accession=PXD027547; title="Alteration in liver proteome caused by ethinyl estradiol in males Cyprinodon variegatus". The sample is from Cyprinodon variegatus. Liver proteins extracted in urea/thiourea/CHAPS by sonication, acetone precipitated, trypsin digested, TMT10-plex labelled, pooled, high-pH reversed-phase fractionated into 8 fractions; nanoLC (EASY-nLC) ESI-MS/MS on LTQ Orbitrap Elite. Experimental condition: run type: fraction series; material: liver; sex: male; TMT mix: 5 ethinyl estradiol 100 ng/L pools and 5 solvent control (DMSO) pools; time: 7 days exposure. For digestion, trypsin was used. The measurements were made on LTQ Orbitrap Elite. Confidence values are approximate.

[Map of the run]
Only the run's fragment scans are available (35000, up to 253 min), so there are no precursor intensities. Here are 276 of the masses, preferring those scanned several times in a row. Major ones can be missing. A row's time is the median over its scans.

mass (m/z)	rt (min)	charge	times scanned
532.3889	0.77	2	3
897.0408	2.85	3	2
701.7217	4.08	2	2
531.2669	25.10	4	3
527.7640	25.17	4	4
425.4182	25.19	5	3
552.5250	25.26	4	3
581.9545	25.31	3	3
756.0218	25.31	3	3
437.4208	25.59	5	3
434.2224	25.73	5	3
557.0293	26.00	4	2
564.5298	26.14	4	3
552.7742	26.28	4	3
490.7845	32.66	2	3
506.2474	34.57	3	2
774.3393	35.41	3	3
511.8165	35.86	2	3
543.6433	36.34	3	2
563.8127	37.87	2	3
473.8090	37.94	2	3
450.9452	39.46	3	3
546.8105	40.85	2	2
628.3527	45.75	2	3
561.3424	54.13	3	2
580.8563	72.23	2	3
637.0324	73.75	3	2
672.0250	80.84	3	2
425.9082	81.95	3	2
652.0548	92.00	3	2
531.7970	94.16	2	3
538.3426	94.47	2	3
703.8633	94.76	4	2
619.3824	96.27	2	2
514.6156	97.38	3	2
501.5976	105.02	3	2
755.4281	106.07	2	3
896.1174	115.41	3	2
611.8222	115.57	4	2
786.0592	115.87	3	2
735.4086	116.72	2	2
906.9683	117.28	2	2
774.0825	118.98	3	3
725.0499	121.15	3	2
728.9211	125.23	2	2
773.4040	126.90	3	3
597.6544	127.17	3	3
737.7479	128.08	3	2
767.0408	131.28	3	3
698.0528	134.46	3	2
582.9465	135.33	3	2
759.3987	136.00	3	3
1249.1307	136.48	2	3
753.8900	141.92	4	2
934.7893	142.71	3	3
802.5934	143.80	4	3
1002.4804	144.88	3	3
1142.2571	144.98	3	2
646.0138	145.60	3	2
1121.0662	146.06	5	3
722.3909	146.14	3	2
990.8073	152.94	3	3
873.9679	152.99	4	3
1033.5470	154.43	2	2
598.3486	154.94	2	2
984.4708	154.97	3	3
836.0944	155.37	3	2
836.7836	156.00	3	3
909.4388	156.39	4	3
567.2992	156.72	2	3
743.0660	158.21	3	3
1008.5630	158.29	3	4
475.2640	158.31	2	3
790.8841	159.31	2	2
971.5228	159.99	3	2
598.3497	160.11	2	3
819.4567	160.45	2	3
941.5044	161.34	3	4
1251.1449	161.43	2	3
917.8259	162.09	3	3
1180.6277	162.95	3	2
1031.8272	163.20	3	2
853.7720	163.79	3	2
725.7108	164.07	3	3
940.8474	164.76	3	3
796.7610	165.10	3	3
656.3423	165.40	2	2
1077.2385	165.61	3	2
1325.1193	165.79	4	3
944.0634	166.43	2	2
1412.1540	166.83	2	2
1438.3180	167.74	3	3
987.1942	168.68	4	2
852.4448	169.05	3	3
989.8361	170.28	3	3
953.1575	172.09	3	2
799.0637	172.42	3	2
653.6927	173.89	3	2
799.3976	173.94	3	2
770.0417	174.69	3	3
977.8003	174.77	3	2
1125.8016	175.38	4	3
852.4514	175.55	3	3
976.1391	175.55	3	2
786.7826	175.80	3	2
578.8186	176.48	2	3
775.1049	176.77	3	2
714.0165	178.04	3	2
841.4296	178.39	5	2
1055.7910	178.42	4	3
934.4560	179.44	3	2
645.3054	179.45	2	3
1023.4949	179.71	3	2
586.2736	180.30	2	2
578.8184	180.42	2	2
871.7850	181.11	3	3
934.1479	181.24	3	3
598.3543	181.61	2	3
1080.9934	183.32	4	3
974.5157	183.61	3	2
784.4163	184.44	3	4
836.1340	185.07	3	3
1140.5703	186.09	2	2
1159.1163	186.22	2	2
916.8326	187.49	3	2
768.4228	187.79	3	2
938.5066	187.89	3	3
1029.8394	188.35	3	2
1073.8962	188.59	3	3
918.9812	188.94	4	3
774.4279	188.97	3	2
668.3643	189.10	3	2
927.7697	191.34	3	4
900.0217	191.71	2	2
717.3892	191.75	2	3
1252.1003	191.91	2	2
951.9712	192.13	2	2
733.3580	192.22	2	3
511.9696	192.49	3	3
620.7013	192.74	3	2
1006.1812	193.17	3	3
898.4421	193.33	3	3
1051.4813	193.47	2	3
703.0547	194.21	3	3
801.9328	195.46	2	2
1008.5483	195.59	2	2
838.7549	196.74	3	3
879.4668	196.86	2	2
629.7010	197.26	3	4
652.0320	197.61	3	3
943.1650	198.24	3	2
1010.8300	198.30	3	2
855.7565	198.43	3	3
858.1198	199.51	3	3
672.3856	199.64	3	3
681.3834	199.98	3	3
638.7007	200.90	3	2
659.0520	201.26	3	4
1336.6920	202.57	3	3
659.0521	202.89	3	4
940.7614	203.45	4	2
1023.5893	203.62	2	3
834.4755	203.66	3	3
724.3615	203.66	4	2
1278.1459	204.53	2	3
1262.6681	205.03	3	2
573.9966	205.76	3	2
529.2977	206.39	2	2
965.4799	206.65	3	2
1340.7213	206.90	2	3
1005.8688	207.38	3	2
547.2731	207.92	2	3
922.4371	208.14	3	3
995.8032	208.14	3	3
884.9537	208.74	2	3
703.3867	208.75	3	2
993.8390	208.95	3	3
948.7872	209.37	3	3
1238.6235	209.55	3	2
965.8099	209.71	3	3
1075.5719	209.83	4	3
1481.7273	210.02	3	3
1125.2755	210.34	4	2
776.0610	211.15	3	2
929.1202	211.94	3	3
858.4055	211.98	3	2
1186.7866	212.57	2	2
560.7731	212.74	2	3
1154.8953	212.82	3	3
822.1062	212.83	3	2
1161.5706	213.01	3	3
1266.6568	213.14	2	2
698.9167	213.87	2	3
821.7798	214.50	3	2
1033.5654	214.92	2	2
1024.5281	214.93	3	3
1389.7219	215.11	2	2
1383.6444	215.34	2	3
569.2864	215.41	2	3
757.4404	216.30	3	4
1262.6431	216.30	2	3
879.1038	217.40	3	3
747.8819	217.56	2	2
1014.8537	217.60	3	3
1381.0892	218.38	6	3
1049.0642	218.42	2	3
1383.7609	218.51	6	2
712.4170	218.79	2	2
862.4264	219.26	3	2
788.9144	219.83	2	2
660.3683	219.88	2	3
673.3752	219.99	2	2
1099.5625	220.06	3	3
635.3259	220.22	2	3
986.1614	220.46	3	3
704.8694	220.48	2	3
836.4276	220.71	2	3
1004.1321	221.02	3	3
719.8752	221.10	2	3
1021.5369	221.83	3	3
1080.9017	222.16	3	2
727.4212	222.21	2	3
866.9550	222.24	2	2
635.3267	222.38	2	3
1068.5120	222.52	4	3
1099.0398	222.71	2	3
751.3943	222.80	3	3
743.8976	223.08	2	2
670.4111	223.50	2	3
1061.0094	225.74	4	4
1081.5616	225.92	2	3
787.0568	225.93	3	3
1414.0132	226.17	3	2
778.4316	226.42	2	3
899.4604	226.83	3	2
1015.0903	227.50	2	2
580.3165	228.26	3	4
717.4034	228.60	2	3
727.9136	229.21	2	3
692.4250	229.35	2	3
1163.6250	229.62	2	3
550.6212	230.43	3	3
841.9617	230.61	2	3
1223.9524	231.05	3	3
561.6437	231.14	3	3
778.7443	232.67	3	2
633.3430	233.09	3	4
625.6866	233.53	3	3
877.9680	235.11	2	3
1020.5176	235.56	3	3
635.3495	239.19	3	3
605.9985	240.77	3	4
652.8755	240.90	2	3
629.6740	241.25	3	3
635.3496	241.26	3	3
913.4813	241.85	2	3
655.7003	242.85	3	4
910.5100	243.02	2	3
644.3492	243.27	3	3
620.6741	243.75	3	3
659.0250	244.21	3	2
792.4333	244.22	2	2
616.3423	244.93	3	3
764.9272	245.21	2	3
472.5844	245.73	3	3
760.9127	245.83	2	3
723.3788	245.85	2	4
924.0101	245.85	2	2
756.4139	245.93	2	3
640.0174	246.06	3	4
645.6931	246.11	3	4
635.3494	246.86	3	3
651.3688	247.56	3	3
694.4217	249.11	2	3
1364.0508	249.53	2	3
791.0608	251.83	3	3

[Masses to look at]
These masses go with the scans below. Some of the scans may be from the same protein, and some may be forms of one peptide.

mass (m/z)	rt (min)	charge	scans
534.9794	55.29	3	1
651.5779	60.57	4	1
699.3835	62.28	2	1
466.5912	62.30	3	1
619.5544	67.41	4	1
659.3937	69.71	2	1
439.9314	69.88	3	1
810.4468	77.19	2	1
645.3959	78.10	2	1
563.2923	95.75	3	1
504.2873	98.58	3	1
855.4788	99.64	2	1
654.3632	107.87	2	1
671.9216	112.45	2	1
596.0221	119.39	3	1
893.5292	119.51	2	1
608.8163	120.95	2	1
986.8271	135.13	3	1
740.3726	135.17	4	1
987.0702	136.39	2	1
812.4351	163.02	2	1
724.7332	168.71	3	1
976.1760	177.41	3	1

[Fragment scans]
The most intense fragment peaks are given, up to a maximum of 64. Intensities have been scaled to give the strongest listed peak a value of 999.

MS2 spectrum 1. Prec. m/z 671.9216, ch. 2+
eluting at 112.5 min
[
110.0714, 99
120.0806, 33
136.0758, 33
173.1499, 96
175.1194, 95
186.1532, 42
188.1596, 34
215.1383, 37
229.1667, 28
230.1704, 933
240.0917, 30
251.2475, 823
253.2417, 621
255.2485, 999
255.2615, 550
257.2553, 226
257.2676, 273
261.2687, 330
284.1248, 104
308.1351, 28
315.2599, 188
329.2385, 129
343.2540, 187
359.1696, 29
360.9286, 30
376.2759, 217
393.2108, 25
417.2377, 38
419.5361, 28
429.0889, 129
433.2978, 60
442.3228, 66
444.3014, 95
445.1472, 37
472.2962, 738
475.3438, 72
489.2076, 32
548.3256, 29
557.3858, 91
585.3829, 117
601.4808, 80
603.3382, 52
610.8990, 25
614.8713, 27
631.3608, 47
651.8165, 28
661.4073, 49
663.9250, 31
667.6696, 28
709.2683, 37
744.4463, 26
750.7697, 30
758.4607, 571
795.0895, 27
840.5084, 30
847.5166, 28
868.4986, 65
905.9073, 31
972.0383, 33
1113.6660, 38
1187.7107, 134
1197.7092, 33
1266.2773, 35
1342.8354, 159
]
Assignment: [TMT6plex]-IEIPGEVK[TMT6plex] 95%
Peak labels: 230.1704 (cleaved tag), 284.1248 (PGE internal), 315.2599 (a1), 343.2540 (b1), 376.2759 (y1), 444.3014 (a2), 472.2962 (b2), 475.3438 (y2), 557.3858 (a3), 585.3829 (b3), 661.4073 (y4), 758.4607 (y5), 840.5084 (a6), 868.4986 (b6), 1342.8354 (prec)

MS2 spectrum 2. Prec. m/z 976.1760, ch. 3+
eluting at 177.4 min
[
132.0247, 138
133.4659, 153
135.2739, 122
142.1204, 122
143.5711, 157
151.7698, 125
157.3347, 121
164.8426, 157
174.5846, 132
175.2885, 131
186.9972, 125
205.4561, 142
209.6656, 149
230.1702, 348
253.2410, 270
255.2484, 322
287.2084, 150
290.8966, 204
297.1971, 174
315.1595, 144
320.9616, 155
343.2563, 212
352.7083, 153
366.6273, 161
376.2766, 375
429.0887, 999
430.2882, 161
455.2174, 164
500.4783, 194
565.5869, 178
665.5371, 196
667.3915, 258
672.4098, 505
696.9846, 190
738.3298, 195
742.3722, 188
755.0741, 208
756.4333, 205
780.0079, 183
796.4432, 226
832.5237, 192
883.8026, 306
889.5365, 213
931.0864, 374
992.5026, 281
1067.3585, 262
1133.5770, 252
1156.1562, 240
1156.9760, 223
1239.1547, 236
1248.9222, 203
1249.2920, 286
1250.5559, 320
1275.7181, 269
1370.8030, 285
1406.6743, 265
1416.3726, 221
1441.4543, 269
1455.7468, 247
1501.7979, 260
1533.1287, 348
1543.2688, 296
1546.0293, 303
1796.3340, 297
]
Assignment: [TMT6plex]-ISIEMN[Deamidated]GTLEDQLTNLQEYQK[TMT6plex] 50% or [TMT6plex]-ISIEMNGTLEDQLTN[Deamidated]LQEYQK[TMT6plex] 5%
Peak labels, taking the likeliest candidate: 230.1702 (cleaved tag), 343.2563 (b1), 376.2766 (y1), 430.2882 (b2), 667.3915 (y3), 672.4098 (b4), 796.4432 (y4)

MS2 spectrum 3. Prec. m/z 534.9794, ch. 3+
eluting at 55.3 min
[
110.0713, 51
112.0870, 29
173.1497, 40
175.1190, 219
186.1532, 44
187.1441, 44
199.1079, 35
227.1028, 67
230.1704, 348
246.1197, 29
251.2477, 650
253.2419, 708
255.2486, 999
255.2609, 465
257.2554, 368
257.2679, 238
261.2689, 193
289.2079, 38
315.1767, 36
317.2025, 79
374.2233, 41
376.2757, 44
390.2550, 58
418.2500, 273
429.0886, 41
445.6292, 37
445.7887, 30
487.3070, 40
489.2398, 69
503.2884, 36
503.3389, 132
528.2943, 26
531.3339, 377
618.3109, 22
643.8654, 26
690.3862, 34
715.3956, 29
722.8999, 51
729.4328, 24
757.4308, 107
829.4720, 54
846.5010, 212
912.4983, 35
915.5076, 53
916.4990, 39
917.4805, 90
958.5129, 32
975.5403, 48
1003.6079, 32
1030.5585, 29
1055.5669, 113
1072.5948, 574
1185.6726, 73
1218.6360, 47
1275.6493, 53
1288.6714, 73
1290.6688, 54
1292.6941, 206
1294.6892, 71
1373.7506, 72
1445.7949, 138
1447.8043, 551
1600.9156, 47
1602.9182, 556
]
Assignment: [TMT6plex]-STLPEANK[TMT6plex]ER 99%
Peak labels: 112.0870 (Imm-R-NH3), 175.1190 (y1), 230.1704 (cleaved tag), 289.2079 (a1), 317.2025 (b1), 390.2550 (a2), 418.2500 (b2), 503.3389 (a3), 531.3339 (b3), 643.8654 (y9(2+)), 729.4328 (a5), 757.4308 (b5), 829.4720 (y5-NH3), 846.5010 (y5), 958.5129 (y6-NH3), 975.5403 (y6), 1055.5669 (y7-NH3), 1072.5948 (y7), 1185.6726 (y8), 1602.9182 (prec)

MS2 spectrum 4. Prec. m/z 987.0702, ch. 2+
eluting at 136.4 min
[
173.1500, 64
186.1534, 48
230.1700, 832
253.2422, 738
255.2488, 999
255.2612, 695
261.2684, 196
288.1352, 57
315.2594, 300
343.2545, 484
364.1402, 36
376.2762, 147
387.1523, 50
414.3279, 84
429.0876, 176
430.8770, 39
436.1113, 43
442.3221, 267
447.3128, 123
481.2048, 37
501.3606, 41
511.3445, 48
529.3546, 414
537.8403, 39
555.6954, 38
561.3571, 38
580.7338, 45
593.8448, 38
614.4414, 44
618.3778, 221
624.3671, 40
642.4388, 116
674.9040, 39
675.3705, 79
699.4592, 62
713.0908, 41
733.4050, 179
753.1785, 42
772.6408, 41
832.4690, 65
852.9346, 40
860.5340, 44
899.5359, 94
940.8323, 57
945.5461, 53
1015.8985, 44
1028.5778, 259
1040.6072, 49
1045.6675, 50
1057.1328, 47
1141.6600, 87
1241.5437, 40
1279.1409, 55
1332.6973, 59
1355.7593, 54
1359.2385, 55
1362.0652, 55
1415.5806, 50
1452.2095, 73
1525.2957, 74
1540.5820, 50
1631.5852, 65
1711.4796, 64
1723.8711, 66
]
Assignment: [TMT6plex]-LVSIGAEEIVDGNAK[TMT6plex] 99%
Peak labels: 230.1700 (cleaved tag), 315.2594 (a1), 343.2545 (b1), 376.2762 (y1), 387.1523 (GAEE internal), 414.3279 (a2), 442.3221 (b2), 447.3128 (y2), 501.3606 (a3), 511.3445 (b3-H2O), 529.3546 (b3), 561.3571 (y3), 614.4414 (a4), 618.3778 (y4), 642.4388 (b4), 699.4592 (b5), 733.4050 (y5), 832.4690 (y6), 899.5359 (b7), 945.5461 (y7), 1028.5778 (b8), 1141.6600 (b9), 1355.7593 (b11)

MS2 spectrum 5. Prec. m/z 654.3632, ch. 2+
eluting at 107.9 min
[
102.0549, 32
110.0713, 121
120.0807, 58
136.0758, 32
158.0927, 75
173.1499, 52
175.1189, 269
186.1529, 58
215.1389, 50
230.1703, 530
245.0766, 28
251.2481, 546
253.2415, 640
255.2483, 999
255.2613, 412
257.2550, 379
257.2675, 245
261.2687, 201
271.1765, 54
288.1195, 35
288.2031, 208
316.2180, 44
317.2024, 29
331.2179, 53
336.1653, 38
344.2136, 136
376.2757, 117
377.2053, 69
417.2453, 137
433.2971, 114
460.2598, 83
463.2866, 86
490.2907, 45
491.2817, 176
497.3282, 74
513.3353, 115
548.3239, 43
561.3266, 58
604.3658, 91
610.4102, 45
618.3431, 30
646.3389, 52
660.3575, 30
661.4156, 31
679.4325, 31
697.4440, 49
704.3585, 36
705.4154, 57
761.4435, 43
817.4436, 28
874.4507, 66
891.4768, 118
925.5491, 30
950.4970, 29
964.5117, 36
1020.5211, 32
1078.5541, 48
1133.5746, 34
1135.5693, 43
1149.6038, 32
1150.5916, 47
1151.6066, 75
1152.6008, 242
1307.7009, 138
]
Assignment: [TMT6plex]-NFITADELR 99%
Peak labels: 102.0549 (Imm-E), 120.0807 (Imm-F), 158.0927 (y1-NH3), 175.1189 (y1), 230.1703 (cleaved tag), 271.1765 (y2-NH3), 288.1195 (TAD internal), 288.2031 (y2), 316.2180 (a1), 344.2136 (b1), 417.2453 (y3), 463.2866 (a2), 491.2817 (b2), 604.3658 (b3), 704.3585 (y6), 705.4154 (b4), 817.4436 (y7), 874.4507 (b6-NH3), 891.4768 (b6), 964.5117 (y8), 1020.5211 (b7)

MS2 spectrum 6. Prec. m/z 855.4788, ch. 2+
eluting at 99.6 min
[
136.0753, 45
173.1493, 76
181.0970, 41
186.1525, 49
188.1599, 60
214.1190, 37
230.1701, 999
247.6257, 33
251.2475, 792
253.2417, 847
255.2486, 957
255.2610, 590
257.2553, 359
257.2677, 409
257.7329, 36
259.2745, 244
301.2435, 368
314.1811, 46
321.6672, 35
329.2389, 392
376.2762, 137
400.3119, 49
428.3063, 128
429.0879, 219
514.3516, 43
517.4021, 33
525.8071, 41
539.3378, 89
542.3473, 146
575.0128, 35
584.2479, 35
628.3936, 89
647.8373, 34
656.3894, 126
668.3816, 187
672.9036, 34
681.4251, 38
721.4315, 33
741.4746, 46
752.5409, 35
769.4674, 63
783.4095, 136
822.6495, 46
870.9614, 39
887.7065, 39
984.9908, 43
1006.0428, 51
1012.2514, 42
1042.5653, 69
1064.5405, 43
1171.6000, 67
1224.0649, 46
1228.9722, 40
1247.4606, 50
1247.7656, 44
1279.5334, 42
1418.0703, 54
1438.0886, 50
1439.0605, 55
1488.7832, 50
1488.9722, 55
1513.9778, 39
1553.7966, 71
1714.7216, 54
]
Assignment: [TMT6plex]-VVNNLSADEYK[TMT6plex] 99%
Peak labels: 136.0753 (Imm-Y), 230.1701 (cleaved tag), 301.2435 (a1), 329.2389 (b1), 376.2762 (y1), 400.3119 (a2), 428.3063 (b2), 514.3516 (a3), 539.3378 (y2), 542.3473 (b3), 628.3936 (a4), 656.3894 (b4), 668.3816 (y3), 769.4674 (b5), 783.4095 (y4), 1042.5653 (b8), 1171.6000 (b9)

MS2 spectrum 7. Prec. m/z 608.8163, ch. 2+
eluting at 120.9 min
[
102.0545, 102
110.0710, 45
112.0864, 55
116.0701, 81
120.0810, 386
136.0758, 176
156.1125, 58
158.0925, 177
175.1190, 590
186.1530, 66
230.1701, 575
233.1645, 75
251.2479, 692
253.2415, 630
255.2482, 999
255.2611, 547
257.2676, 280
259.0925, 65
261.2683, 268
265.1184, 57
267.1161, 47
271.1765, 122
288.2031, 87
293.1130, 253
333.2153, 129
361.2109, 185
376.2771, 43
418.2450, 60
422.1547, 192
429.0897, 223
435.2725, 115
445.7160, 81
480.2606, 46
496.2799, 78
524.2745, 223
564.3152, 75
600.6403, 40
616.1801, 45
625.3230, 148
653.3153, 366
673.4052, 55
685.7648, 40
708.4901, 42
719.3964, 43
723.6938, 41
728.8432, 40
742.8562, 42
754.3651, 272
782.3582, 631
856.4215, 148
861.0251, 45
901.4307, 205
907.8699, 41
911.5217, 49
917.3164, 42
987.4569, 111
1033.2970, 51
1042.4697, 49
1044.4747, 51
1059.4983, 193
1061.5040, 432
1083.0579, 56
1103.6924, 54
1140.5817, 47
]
Assignment: [TMT6plex]-MYEEFLR 99%
Peak labels: 102.0545 (Imm-E), 112.0864 (Imm-R-NH3), 120.0810 (Imm-F), 136.0758 (Imm-Y), 158.0925 (y1-NH3), 175.1190 (y1), 230.1701 (cleaved tag), 271.1765 (y2-NH3), 288.2031 (y2), 333.2153 (a1), 361.2109 (b1), 418.2450 (y3-NH3), 422.1547 (YEE internal), 435.2725 (y3), 496.2799 (a2), 524.2745 (b2), 564.3152 (y4), 625.3230 (a3), 653.3153 (b3), 754.3651 (a4), 782.3582 (b4), 856.4215 (y6)

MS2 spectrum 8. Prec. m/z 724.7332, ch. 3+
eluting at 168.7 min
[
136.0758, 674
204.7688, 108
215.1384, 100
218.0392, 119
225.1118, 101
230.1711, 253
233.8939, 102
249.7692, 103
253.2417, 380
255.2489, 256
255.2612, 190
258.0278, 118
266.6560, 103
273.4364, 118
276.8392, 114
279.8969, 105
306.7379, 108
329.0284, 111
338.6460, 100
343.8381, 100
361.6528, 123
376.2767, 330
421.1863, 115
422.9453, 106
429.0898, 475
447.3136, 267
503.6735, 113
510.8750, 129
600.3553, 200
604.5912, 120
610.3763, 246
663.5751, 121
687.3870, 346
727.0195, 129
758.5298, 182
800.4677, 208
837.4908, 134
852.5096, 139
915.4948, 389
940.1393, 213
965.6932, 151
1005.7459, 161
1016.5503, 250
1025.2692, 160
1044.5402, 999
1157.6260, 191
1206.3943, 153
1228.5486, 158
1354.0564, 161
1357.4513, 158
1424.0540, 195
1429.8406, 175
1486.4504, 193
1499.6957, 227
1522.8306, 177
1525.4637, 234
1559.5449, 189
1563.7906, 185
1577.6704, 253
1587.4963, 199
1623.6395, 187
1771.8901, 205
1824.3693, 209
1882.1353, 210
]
Assignment: [TMT6plex]-QLESIDELYLEYAK[TMT6plex] 99%
Peak labels: 136.0758 (Imm-Y), 230.1711 (cleaved tag), 376.2767 (y1), 447.3136 (y2), 600.3553 (b3), 610.3763 (y3), 687.3870 (b4), 800.4677 (b5), 852.5096 (y5), 915.4948 (b6), 1016.5503 (a7), 1044.5402 (b7), 1157.6260 (b8)

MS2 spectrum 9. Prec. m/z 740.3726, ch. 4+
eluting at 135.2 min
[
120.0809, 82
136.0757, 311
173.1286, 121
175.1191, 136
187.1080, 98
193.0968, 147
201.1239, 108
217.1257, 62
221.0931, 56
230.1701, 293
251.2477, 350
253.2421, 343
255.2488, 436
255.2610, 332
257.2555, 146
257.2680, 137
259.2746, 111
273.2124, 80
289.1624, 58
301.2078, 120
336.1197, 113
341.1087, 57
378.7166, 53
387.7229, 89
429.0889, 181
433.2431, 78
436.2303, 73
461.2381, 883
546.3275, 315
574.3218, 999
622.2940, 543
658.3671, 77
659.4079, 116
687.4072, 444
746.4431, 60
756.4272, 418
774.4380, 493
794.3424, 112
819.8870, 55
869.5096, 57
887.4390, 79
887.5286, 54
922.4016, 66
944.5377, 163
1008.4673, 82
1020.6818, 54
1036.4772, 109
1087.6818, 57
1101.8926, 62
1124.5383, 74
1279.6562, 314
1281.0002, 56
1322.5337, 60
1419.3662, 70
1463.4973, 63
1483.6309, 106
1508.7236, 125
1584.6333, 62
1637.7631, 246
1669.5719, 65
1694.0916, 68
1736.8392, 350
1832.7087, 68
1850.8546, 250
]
Assignment: [TMT6plex]-AC[Carbamidomethyl]LISLGYDVENDK[TMT6plex]QGDGEFNR 99%
Peak labels: 120.0809 (Imm-F), 136.0757 (Imm-Y), 173.1286 (IS-CO internal), 175.1191 (y1), 193.0968 (GY-CO internal), 201.1239 (IS internal), 221.0931 (GY internal), 230.1701 (cleaved tag), 273.2124 (a1), 289.1624 (y2), 301.2078 (b1), 336.1197 (GYD internal), 433.2431 (a2), 436.2303 (y3), 461.2381 (b2), 546.3275 (a3), 574.3218 (b3), 622.2940 (y5), 658.3671 (DK[TMT6plex]QG internal), 659.4079 (a4), 687.4072 (b4), 746.4431 (a5), 756.4272 (b5-H2O), 774.4380 (b5), 794.3424 (y7), 869.5096 (b6-H2O), 887.5286 (b6), 922.4016 (y8), 944.5377 (b7), 1036.4772 (y16(2+)), 1279.6562 (y9), 1508.7236 (y11), 1637.7631 (y12), 1736.8392 (y13)

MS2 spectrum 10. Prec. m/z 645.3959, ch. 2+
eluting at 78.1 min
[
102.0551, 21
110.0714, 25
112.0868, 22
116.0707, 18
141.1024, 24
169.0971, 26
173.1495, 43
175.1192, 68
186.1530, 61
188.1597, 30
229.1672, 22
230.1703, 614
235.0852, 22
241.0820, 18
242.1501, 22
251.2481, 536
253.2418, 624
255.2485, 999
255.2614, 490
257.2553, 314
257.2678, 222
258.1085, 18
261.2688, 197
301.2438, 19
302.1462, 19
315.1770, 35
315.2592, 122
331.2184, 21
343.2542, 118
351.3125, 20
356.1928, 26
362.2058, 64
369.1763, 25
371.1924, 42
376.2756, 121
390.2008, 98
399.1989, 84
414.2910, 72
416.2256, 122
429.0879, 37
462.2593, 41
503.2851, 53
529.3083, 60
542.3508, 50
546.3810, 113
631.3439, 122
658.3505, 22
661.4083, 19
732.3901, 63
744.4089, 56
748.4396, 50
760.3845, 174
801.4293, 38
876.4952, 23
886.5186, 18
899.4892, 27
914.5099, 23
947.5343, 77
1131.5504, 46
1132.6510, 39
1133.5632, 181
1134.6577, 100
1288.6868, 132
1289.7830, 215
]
Assignment: [TMT6plex]-IAQSN[Deamidated]GIK[TMT6plex] 90%
Peak labels: 230.1703 (cleaved tag), 315.2592 (a1), 343.2542 (b1), 376.2756 (y1), 414.2910 (b2), 542.3508 (b3), 546.3810 (y3), 661.4083 (y4), 744.4089 (b5), 748.4396 (y5), 801.4293 (b6), 876.4952 (y6), 886.5186 (a7), 914.5099 (b7), 947.5343 (y7), 1289.7830 (prec)

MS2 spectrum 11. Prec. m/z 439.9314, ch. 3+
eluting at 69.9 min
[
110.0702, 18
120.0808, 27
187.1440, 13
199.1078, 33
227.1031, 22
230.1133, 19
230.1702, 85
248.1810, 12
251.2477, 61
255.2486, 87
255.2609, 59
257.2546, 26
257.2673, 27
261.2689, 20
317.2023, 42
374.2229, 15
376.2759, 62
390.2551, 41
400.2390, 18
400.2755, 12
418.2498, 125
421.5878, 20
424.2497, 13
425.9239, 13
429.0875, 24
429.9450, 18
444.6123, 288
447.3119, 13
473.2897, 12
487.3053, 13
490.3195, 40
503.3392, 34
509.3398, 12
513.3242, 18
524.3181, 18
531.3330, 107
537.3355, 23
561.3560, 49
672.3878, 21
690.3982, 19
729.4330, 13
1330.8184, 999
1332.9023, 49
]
Against scan 3, this peptide measures about 285.14 Da lighter. Recurring here: that scan's b1, b2 and b3. Shifted by that mass: that scan's y5 to 561.3560 (y3 here), y6 to 690.3982 (y4 here).
Assignment: [TMT6plex]-STLPEANK[TMT6plex] 99%
Peak labels: 230.1702 (cleaved tag), 317.2023 (b1), 376.2759 (y1), 390.2551 (a2), 400.2390 (b2-H2O), 418.2498 (b2), 473.2897 (y2-NH3), 490.3195 (y2), 503.3392 (a3), 513.3242 (b3-H2O), 531.3330 (b3), 561.3560 (y3), 672.3878 (y4-H2O), 690.3982 (y4)

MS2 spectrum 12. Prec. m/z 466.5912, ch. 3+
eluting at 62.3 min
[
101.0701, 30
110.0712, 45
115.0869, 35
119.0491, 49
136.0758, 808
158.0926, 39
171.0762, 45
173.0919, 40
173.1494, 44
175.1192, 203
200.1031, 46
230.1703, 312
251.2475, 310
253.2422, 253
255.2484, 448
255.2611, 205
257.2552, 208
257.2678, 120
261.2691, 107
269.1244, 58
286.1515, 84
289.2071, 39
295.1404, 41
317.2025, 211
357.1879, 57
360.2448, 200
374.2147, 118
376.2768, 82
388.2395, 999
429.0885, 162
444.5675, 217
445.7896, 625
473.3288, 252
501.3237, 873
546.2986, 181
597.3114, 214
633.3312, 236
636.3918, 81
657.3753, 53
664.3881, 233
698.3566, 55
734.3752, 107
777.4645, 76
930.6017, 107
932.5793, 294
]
Assignment: [TMT6plex]-SAIYTSTAAQR 99%
Peak labels: 101.0701 (Imm-Q), 136.0758 (Imm-Y), 158.0926 (y1-NH3), 173.0919 (TA internal), 175.1192 (y1), 200.1031 (AQ internal), 230.1703 (cleaved tag), 286.1515 (y2-NH3), 289.2071 (a1), 317.2025 (b1), 357.1879 (y3-NH3), 360.2448 (a2), 374.2147 (y3), 388.2395 (b2), 473.3288 (a3), 501.3237 (b3), 546.2986 (y5), 633.3312 (y6), 636.3918 (a4), 664.3881 (b4), 734.3752 (y7)

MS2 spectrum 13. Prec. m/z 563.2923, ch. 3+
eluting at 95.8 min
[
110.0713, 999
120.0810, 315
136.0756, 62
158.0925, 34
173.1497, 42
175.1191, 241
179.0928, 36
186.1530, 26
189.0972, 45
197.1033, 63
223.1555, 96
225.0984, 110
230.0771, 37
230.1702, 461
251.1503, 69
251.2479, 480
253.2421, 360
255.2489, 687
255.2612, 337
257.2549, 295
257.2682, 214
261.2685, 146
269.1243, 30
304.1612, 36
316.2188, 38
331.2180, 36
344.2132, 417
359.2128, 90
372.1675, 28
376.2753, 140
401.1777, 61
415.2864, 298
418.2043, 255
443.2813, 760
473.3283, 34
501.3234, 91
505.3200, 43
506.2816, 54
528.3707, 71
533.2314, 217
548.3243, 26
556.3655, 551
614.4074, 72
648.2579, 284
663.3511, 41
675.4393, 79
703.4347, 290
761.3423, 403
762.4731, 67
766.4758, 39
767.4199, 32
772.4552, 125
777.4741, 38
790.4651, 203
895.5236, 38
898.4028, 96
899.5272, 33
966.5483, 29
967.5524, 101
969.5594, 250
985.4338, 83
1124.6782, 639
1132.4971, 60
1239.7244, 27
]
Assignment: [TMT6plex]-NVLFSHLDDNER 99%
Peak labels: 110.0713 (Imm-H), 120.0810 (Imm-F), 158.0925 (y1-NH3), 175.1191 (y1), 197.1033 (SH-CO internal), 223.1555 (HL-CO internal), 225.0984 (SH internal), 230.0771 (DN internal), 230.1702 (cleaved tag), 251.1503 (HL internal), 304.1612 (y2), 316.2188 (a1), 344.2132 (b1), 372.1675 (y6-H2O(2+)), 401.1777 (y3-NH3), 415.2864 (a2), 418.2043 (y3), 443.2813 (b2), 528.3707 (a3), 533.2314 (y4), 556.3655 (b3), 648.2579 (y5), 675.4393 (a4), 703.4347 (b4), 761.3423 (y6), 762.4731 (a5), 772.4552 (b5-H2O), 790.4651 (b5), 898.4028 (y7), 985.4338 (y8), 1132.4971 (y9)
Looks chimeric with: [TMT6plex]-TGIIYHIDGDK[TMT6plex], charge 3, m/z 563.99; its peaks: 376.2753 (y1), 501.3234 (b3), 548.3243 (y3), 614.4074 (b4), 663.3511 (y4), 777.4741 (b5)

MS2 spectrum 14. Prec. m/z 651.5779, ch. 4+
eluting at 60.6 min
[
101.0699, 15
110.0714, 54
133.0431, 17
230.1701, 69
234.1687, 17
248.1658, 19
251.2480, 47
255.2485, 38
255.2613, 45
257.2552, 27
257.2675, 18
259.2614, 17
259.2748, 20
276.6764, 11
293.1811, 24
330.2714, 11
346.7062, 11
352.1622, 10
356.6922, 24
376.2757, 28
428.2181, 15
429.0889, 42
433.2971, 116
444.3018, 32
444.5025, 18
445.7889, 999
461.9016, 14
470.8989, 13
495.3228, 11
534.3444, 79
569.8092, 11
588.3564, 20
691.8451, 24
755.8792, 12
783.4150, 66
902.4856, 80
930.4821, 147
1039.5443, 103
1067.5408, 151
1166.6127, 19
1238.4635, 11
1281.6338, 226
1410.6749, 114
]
Assignment: K[TMT6plex]HGC[Carbamidomethyl]AFHVDEVQTGGGC[Carbamidomethyl]TGK[TMT6plex] 90% or [TMT6plex]-KHGC[Carbamidomethyl]AFHVDEVQTGGGC[Carbamidomethyl]TGK[TMT6plex] 5%
Peak labels, taking the likeliest candidate: 101.0699 (Imm-Q), 110.0714 (Imm-H), 133.0431 (Imm-C(cam)), 230.1701 (cleaved tag), 248.1658 (b2(2+)), 276.6764 (b3(2+)), 330.2714 (a1), 352.1622 (HVD internal), 356.6922 (b4(2+)), 376.2757 (y1), 433.2971 (y2), 470.8989 (b10(3+)), 495.3228 (b2), 534.3444 (y3), 783.4150 (b5), 902.4856 (a6), 930.4821 (b6), 1039.5443 (a7), 1067.5408 (b7), 1166.6127 (b8), 1281.6338 (b9), 1410.6749 (b10)

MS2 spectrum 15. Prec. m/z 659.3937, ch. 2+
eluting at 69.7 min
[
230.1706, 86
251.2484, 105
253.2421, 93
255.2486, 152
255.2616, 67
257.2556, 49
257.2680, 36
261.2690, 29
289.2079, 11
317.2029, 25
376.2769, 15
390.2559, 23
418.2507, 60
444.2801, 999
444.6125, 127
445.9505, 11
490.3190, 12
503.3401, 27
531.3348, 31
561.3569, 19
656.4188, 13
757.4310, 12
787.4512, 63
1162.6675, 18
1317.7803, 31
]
The same neutral mass as scan 11, at another charge and at about the same time. Shared peaks include scan 11's b1, b2, b3, y1, y2 and y3.
Assignment: [TMT6plex]-STLPEANK[TMT6plex] 90%
Peak labels: 230.1706 (cleaved tag), 289.2079 (a1), 317.2029 (b1), 376.2769 (y1), 390.2559 (a2), 418.2507 (b2), 490.3190 (y2), 503.3401 (a3), 531.3348 (b3), 561.3569 (y3), 757.4310 (b5), 787.4512 (y5), 1317.7803 (prec)

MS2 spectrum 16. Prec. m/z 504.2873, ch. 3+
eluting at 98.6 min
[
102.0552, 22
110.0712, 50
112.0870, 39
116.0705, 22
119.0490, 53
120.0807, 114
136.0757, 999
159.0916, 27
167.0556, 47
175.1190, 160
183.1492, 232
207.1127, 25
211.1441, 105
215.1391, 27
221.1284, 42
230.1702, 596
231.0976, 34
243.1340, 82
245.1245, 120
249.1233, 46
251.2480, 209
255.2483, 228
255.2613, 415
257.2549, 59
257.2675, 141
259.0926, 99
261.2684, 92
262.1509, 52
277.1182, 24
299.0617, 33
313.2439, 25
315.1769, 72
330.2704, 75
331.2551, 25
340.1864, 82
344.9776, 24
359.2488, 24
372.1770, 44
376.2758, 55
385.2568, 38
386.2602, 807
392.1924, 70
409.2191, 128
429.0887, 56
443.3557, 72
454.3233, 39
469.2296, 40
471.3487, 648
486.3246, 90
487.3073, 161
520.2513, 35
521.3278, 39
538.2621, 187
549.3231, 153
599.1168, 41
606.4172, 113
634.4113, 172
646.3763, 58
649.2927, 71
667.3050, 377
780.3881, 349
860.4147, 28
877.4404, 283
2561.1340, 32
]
Assignment: LK[TMT6plex]YPLEEFSR 99%
Peak labels: 102.0552 (Imm-E), 112.0870 (Imm-R-NH3), 120.0807 (Imm-F), 136.0757 (Imm-Y), 175.1190 (y1), 183.1492 (PL-CO internal), 211.1441 (PL internal), 215.1391 (LE-CO internal), 230.1702 (cleaved tag), 231.0976 (EE-CO internal), 243.1340 (LE internal), 245.1245 (y2-NH3), 249.1233 (EF-CO internal), 259.0926 (EE internal), 262.1509 (y2), 277.1182 (EF internal), 340.1864 (PLE internal), 372.1770 (LEE internal), 392.1924 (y3-NH3), 409.2191 (y3), 443.3557 (a2), 454.3233 (b2-NH3), 469.2296 (PLEE internal), 471.3487 (b2), 520.2513 (y4-H2O), 521.3278 (K[TMT6plex]Y internal), 538.2621 (y4), 606.4172 (a3), 634.4113 (b3), 649.2927 (y5-H2O), 667.3050 (y5), 780.3881 (y6), 860.4147 (y7-NH3), 877.4404 (y7)

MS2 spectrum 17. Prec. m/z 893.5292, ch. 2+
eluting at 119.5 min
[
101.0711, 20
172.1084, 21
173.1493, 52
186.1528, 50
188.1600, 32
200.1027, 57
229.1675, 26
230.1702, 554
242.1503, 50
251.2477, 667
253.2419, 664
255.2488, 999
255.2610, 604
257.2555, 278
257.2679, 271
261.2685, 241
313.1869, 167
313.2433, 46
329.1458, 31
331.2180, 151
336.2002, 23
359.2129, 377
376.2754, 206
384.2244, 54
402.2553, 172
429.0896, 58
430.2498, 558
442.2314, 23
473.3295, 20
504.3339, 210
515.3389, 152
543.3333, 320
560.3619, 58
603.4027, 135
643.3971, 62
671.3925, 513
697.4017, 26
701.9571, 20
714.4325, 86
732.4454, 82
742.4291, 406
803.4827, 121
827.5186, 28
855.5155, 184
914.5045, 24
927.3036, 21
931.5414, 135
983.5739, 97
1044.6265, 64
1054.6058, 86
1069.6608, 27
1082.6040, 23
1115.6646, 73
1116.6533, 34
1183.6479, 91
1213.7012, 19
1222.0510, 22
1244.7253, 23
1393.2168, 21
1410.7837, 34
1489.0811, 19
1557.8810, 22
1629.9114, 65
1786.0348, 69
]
Assignment: [TMT6plex]-EAIQAIQAEVQK[TMT6plex] 99%
Peak labels: 101.0711 (Imm-Q), 172.1084 (QA-CO internal), 200.1027 (QA internal), 230.1702 (cleaved tag), 242.1503 (IQ internal), 313.1869 (AIQ internal), 329.1458 (QAE internal), 331.2180 (a1), 359.2129 (b1), 376.2754 (y1), 384.2244 (AIQA internal), 402.2553 (a2), 430.2498 (b2), 442.2314 (IQAE internal), 504.3339 (y2), 515.3389 (a3), 543.3333 (b3), 603.4027 (y3), 643.3971 (a4), 671.3925 (b4), 714.4325 (y4-H2O), 732.4454 (y4), 742.4291 (b5), 803.4827 (y5), 827.5186 (a6), 855.5155 (b6), 931.5414 (y6), 983.5739 (b7), 1044.6265 (y7), 1054.6058 (b8), 1115.6646 (y8), 1183.6479 (b9), 1410.7837 (b11)

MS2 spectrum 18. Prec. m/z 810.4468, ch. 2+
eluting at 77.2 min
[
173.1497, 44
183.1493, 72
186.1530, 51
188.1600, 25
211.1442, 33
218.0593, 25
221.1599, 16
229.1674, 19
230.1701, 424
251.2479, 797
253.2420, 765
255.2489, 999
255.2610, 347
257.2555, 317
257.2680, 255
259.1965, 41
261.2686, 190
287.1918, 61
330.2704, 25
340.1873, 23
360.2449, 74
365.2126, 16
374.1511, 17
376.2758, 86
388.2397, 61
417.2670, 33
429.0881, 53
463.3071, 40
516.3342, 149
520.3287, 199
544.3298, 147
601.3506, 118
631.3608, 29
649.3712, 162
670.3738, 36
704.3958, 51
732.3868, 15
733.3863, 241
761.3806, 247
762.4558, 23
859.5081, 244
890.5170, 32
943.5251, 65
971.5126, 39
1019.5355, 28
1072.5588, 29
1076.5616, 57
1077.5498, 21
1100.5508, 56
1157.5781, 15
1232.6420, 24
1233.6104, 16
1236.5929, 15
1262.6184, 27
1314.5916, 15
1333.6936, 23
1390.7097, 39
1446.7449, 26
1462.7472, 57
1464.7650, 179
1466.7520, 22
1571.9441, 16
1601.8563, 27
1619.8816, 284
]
Assignment: [TMT6plex]-GTGVGC[Carbamidomethyl]PIEGSK[TMT6plex] 99%
Peak labels: 230.1701 (cleaved tag), 259.1965 (a1), 287.1918 (b1), 340.1873 (PIE internal), 360.2449 (a2), 374.1511 (GVGC[Carbamidomethyl] internal), 376.2758 (y1), 388.2397 (b2), 417.2670 (a3), 463.3071 (y2), 516.3342 (a4), 520.3287 (y3), 544.3298 (b4), 601.3506 (b5), 631.3608 (y4-H2O), 649.3712 (y4), 733.3863 (a6), 761.3806 (b6), 762.4558 (y5), 859.5081 (y6), 943.5251 (a8), 971.5126 (b8), 1019.5355 (y7), 1072.5588 (a9), 1076.5616 (y8), 1100.5508 (b9), 1157.5781 (b10), 1232.6420 (y10), 1333.6936 (y11), 1619.8816 (prec)

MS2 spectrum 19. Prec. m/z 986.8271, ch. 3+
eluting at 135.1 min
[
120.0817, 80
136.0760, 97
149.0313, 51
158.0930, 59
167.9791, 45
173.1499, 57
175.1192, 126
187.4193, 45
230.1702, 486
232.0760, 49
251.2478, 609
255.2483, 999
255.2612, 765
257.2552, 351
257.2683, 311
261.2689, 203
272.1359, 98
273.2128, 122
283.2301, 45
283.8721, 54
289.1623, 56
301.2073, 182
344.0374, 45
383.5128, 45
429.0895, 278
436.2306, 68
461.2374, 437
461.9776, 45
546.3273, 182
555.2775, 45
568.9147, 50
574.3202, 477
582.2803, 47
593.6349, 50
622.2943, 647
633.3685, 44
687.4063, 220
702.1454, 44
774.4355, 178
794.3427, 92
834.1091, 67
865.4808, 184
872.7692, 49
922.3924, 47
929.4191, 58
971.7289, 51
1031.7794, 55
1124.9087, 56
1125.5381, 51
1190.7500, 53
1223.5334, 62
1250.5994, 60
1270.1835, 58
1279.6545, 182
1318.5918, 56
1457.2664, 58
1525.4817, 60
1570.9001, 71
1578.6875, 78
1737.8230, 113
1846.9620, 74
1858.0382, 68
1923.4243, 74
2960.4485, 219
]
Same neutral mass as scan 9, in a different charge state and at about the same time. Recurring here: that scan's b5, y1, y2, y3, y5, y7, y8 and y9.
Assignment: [TMT6plex]-AC[Carbamidomethyl]LISLGYDVENDK[TMT6plex]QGDGEFNR 99%
Peak labels: 120.0817 (Imm-F), 136.0760 (Imm-Y), 158.0930 (y1-NH3), 175.1192 (y1), 230.1702 (cleaved tag), 272.1359 (y2-NH3), 273.2128 (a1), 289.1623 (y2), 301.2073 (b1), 436.2306 (y3), 461.2374 (b2), 546.3273 (a3), 574.3202 (b3), 622.2943 (y5), 687.4063 (b4), 774.4355 (b5), 794.3427 (y7), 922.3924 (y8), 1279.6545 (y9)

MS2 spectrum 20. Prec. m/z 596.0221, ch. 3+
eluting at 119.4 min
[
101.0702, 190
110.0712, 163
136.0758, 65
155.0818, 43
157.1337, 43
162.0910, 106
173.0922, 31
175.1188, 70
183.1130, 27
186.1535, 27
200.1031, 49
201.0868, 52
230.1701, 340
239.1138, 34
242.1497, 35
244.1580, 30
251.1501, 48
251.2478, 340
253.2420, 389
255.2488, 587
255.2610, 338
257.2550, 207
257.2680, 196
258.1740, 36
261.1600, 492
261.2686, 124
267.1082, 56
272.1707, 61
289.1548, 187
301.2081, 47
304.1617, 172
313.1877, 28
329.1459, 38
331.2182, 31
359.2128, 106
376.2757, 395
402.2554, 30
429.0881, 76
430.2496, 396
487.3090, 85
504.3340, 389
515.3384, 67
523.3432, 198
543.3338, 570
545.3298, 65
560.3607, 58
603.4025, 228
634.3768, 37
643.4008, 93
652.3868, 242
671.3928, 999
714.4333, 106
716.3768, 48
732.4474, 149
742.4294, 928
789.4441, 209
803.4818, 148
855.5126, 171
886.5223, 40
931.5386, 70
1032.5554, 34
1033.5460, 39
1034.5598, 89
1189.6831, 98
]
Same neutral mass as scan 17, in a different charge state and at about the same time. Recurring here: that scan's b5, b6, y1, y2, y3, y4, y5 and y6.
Assignment: [TMT6plex]-EAIQAIQAEVQK[TMT6plex] 99%
Peak labels: 101.0702 (Imm-Q), 173.0922 (AE-CO internal), 200.1031 (QA internal), 201.0868 (AE internal), 230.1701 (cleaved tag), 242.1497 (IQ internal), 244.1580 (y2-NH3(2+)), 313.1877 (AIQ internal), 329.1459 (QAE internal), 331.2182 (a1), 359.2128 (b1), 376.2757 (y1), 402.2554 (a2), 430.2496 (b2), 487.3090 (y2-NH3), 504.3340 (y2), 515.3384 (a3), 543.3338 (b3), 603.4025 (y3), 643.4008 (a4), 671.3928 (b4), 714.4333 (y4-H2O), 732.4474 (y4), 742.4294 (b5), 803.4818 (y5), 855.5126 (b6), 931.5386 (y6)

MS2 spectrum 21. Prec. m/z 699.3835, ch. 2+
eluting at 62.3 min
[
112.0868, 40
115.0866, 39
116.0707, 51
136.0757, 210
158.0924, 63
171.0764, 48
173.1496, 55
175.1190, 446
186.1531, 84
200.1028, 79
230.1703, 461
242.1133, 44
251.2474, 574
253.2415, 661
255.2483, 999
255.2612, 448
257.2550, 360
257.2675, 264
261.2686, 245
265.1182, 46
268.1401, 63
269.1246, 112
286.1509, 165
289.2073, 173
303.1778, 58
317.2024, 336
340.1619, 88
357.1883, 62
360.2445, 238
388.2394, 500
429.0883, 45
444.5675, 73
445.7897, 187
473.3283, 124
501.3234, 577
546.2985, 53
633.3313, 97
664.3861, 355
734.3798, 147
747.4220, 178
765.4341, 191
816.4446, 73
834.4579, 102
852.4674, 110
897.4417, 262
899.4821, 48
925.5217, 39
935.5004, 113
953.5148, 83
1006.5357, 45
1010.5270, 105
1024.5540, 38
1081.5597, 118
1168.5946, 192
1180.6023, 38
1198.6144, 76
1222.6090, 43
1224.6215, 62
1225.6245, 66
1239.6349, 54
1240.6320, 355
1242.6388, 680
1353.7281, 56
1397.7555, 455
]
Same neutral mass as scan 12, at another charge and at about the same time. Shared peaks include that scan's b1, b2, b3, b4, y1, y5, y6 and y7.
Assignment: [TMT6plex]-SAIYTSTAAQR 99%
Peak labels: 112.0868 (Imm-R-NH3), 136.0757 (Imm-Y), 158.0924 (y1-NH3), 175.1190 (y1), 200.1028 (AQ internal), 230.1703 (cleaved tag), 265.1182 (YT internal), 286.1509 (y2-NH3), 289.2073 (a1), 303.1778 (y2), 317.2024 (b1), 357.1883 (y3-NH3), 360.2445 (a2), 388.2394 (b2), 473.3283 (a3), 501.3234 (b3), 546.2985 (y5), 633.3313 (y6), 664.3861 (b4), 734.3798 (y7), 747.4220 (b5-H2O), 765.4341 (b5), 834.4579 (b6-H2O), 852.4674 (b6), 897.4417 (y8), 925.5217 (a7), 935.5004 (b7-H2O), 953.5148 (b7), 1006.5357 (b8-H2O), 1010.5270 (y9), 1024.5540 (b8), 1081.5597 (y10), 1397.7555 (prec)

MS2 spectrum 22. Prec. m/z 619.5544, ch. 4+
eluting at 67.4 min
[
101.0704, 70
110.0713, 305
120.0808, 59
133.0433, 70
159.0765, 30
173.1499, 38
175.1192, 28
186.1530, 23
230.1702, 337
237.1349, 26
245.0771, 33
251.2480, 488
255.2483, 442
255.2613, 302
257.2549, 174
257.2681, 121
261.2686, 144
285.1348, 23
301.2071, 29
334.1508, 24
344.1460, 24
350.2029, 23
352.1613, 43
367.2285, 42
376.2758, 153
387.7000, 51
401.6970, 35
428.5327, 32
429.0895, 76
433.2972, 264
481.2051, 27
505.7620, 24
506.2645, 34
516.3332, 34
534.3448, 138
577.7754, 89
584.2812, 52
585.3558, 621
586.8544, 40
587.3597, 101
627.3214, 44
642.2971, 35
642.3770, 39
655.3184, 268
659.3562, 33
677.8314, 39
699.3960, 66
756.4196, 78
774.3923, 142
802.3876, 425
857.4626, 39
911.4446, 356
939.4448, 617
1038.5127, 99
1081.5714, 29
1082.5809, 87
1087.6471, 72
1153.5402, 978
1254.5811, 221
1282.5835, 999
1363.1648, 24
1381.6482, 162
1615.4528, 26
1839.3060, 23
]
Compared with scan 14, the neutral mass is about 128.09 Da lighter. Recurring here: scan 14's y1, y2 and y3. Moved by the same mass: scan 14's b2 to 367.2285 (b1 here), b5 to 655.3184 (b4 here), b6 to 802.3876 (b5 here), b7 to 939.4448 (b6 here), b8 to 1038.5127 (b7 here).
Assignment: [TMT6plex]-HGC[Carbamidomethyl]AFHVDEVQTGGGC[Carbamidomethyl]TGK[TMT6plex] 99%
Peak labels: 101.0704 (Imm-Q), 110.0713 (Imm-H), 120.0808 (Imm-F), 133.0433 (Imm-C(cam)), 159.0765 (TG internal), 230.1702 (cleaved tag), 237.1349 (HV internal), 245.0771 (DE internal), 285.1348 (FH internal), 344.1460 (VDE internal), 352.1613 (HVD internal), 367.2285 (b1), 376.2758 (y1), 401.6970 (b5(2+)), 433.2972 (y2), 481.2051 (HVDE internal), 516.3332 (y3-H2O), 534.3448 (y3), 584.2812 (b3), 627.3214 (a4), 655.3184 (b4), 774.3923 (a5), 802.3876 (b5), 911.4446 (a6), 939.4448 (b6), 1038.5127 (b7), 1153.5402 (b8), 1254.5811 (a9), 1282.5835 (b9), 1381.6482 (b10)

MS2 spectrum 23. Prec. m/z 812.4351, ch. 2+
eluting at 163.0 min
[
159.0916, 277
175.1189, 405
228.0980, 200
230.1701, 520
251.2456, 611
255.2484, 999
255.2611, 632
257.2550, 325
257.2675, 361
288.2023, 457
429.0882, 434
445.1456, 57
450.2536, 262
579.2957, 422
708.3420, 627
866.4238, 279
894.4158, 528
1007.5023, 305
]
Assignment: [TMT6plex]-GYEEWILSEIR 99%
Peak labels: 159.0916 (Imm-W), 175.1189 (y1), 230.1701 (cleaved tag), 288.2023 (y2), 450.2536 (b2), 579.2957 (b3), 708.3420 (b4), 866.4238 (a5), 894.4158 (b5), 1007.5023 (b6)

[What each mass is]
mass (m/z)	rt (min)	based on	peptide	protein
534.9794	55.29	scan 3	[TMT6plex]-STLPEANK[TMT6plex]ER	Actinin alpha 4 (A0A3Q2DD20)
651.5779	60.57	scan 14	K[TMT6plex]HGC[Carbamidomethyl]AFHVDEVQTGGGC[Carbamidomethyl]TGK[TMT6plex] (site uncertain)	4-aminobutyrate aminotransferase (A0A3Q2EGD5)
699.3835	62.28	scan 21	[TMT6plex]-SAIYTSTAAQR	Mitochondrial peptide methionine sulfoxide reductase (A0A3Q2FXK9)
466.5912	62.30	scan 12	[TMT6plex]-SAIYTSTAAQR	Mitochondrial peptide methionine sulfoxide reductase (A0A3Q2FXK9)
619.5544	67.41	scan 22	[TMT6plex]-HGC[Carbamidomethyl]AFHVDEVQTGGGC[Carbamidomethyl]TGK[TMT6plex]	4-aminobutyrate aminotransferase (A0A3Q2EGD5)
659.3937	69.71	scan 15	[TMT6plex]-STLPEANK[TMT6plex]	Actinin alpha 4 (A0A3Q2DD20)
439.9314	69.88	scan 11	[TMT6plex]-STLPEANK[TMT6plex]	Actinin alpha 4 (A0A3Q2DD20)
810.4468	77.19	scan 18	[TMT6plex]-GTGVGC[Carbamidomethyl]PIEGSK[TMT6plex]	Mitochondrial peptide methionine sulfoxide reductase (A0A3Q2FXK9)
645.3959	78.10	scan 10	[TMT6plex]-IAQSN[Deamidated]GIK[TMT6plex]	Actinin alpha 4 (A0A3Q2DD20)
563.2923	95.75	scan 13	[TMT6plex]-NVLFSHLDDNER	cAMP-dependent protein kinase type I-alpha regulatory subunit (A0A3Q2EGF4)
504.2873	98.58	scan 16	LK[TMT6plex]YPLEEFSR	4-aminobutyrate aminotransferase (A0A3Q2EGD5)
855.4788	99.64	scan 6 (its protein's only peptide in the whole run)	[TMT6plex]-VVNNLSADEYK[TMT6plex]	Large ribosomal subunit protein uL11 (A0A3Q2G165) (rests on one peptide)
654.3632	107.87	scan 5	[TMT6plex]-NFITADELR	Actinin alpha 4 (A0A3Q2DD20)
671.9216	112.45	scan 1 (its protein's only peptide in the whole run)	[TMT6plex]-IEIPGEVK[TMT6plex]	aldehyde dehydrogenase (NAD(+)) (A0A3Q2CHE8) (rests on one peptide)
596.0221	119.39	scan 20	[TMT6plex]-EAIQAIQAEVQK[TMT6plex]	Actinin alpha 4 (A0A3Q2DD20)
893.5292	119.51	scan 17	[TMT6plex]-EAIQAIQAEVQK[TMT6plex]	Actinin alpha 4 (A0A3Q2DD20)
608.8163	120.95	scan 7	[TMT6plex]-MYEEFLR	cAMP-dependent protein kinase type I-alpha regulatory subunit (A0A3Q2EGF4)
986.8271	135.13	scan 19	[TMT6plex]-AC[Carbamidomethyl]LISLGYDVENDK[TMT6plex]QGDGEFNR	Actinin alpha 4 (A0A3Q2DD20)
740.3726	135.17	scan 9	[TMT6plex]-AC[Carbamidomethyl]LISLGYDVENDK[TMT6plex]QGDGEFNR	Actinin alpha 4 (A0A3Q2DD20)
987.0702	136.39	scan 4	[TMT6plex]-LVSIGAEEIVDGNAK[TMT6plex]	Actinin alpha 4 (A0A3Q2DD20)
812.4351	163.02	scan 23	[TMT6plex]-GYEEWILSEIR	Actinin alpha 4 (A0A3Q2DD20)
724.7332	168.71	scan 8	[TMT6plex]-QLESIDELYLEYAK[TMT6plex]	Actinin alpha 4 (A0A3Q2DD20)
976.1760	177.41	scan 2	[TMT6plex]-ISIEMN[Deamidated]GTLEDQLTNLQEYQK[TMT6plex] (only a guess)	Actinin alpha 4 (A0A3Q2DD20), if the peptide is right

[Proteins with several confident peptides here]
- Scans 3, 4, 5, 8, 9, 10, 11, 15, 17, 19, 20 and 23: 9 peptides of Actinin alpha 4 (A0A3Q2DD20). These scans cover residues 113-127, 383-393, 509-522, 562-591, 779-800 and 847-855 of its 898 residues. Scan 2 may belong here too.
- Scans 7 and 13: 2 peptides of cAMP-dependent protein kinase type I-alpha regulatory subunit (A0A3Q2EGF4). These scans cover residues 134-145 and 244-250 of its 380 residues.
- Scans 12, 18 and 21: 2 peptides of Mitochondrial peptide methionine sulfoxide reductase (A0A3Q2FXK9). These scans cover residues 171-181 and 236-247 of its 250 residues.
- Scans 14, 16 and 22: 3 peptides of 4-aminobutyrate aminotransferase (A0A3Q2EGD5). These scans cover residues 68-77 and 135-154 of its 317 residues.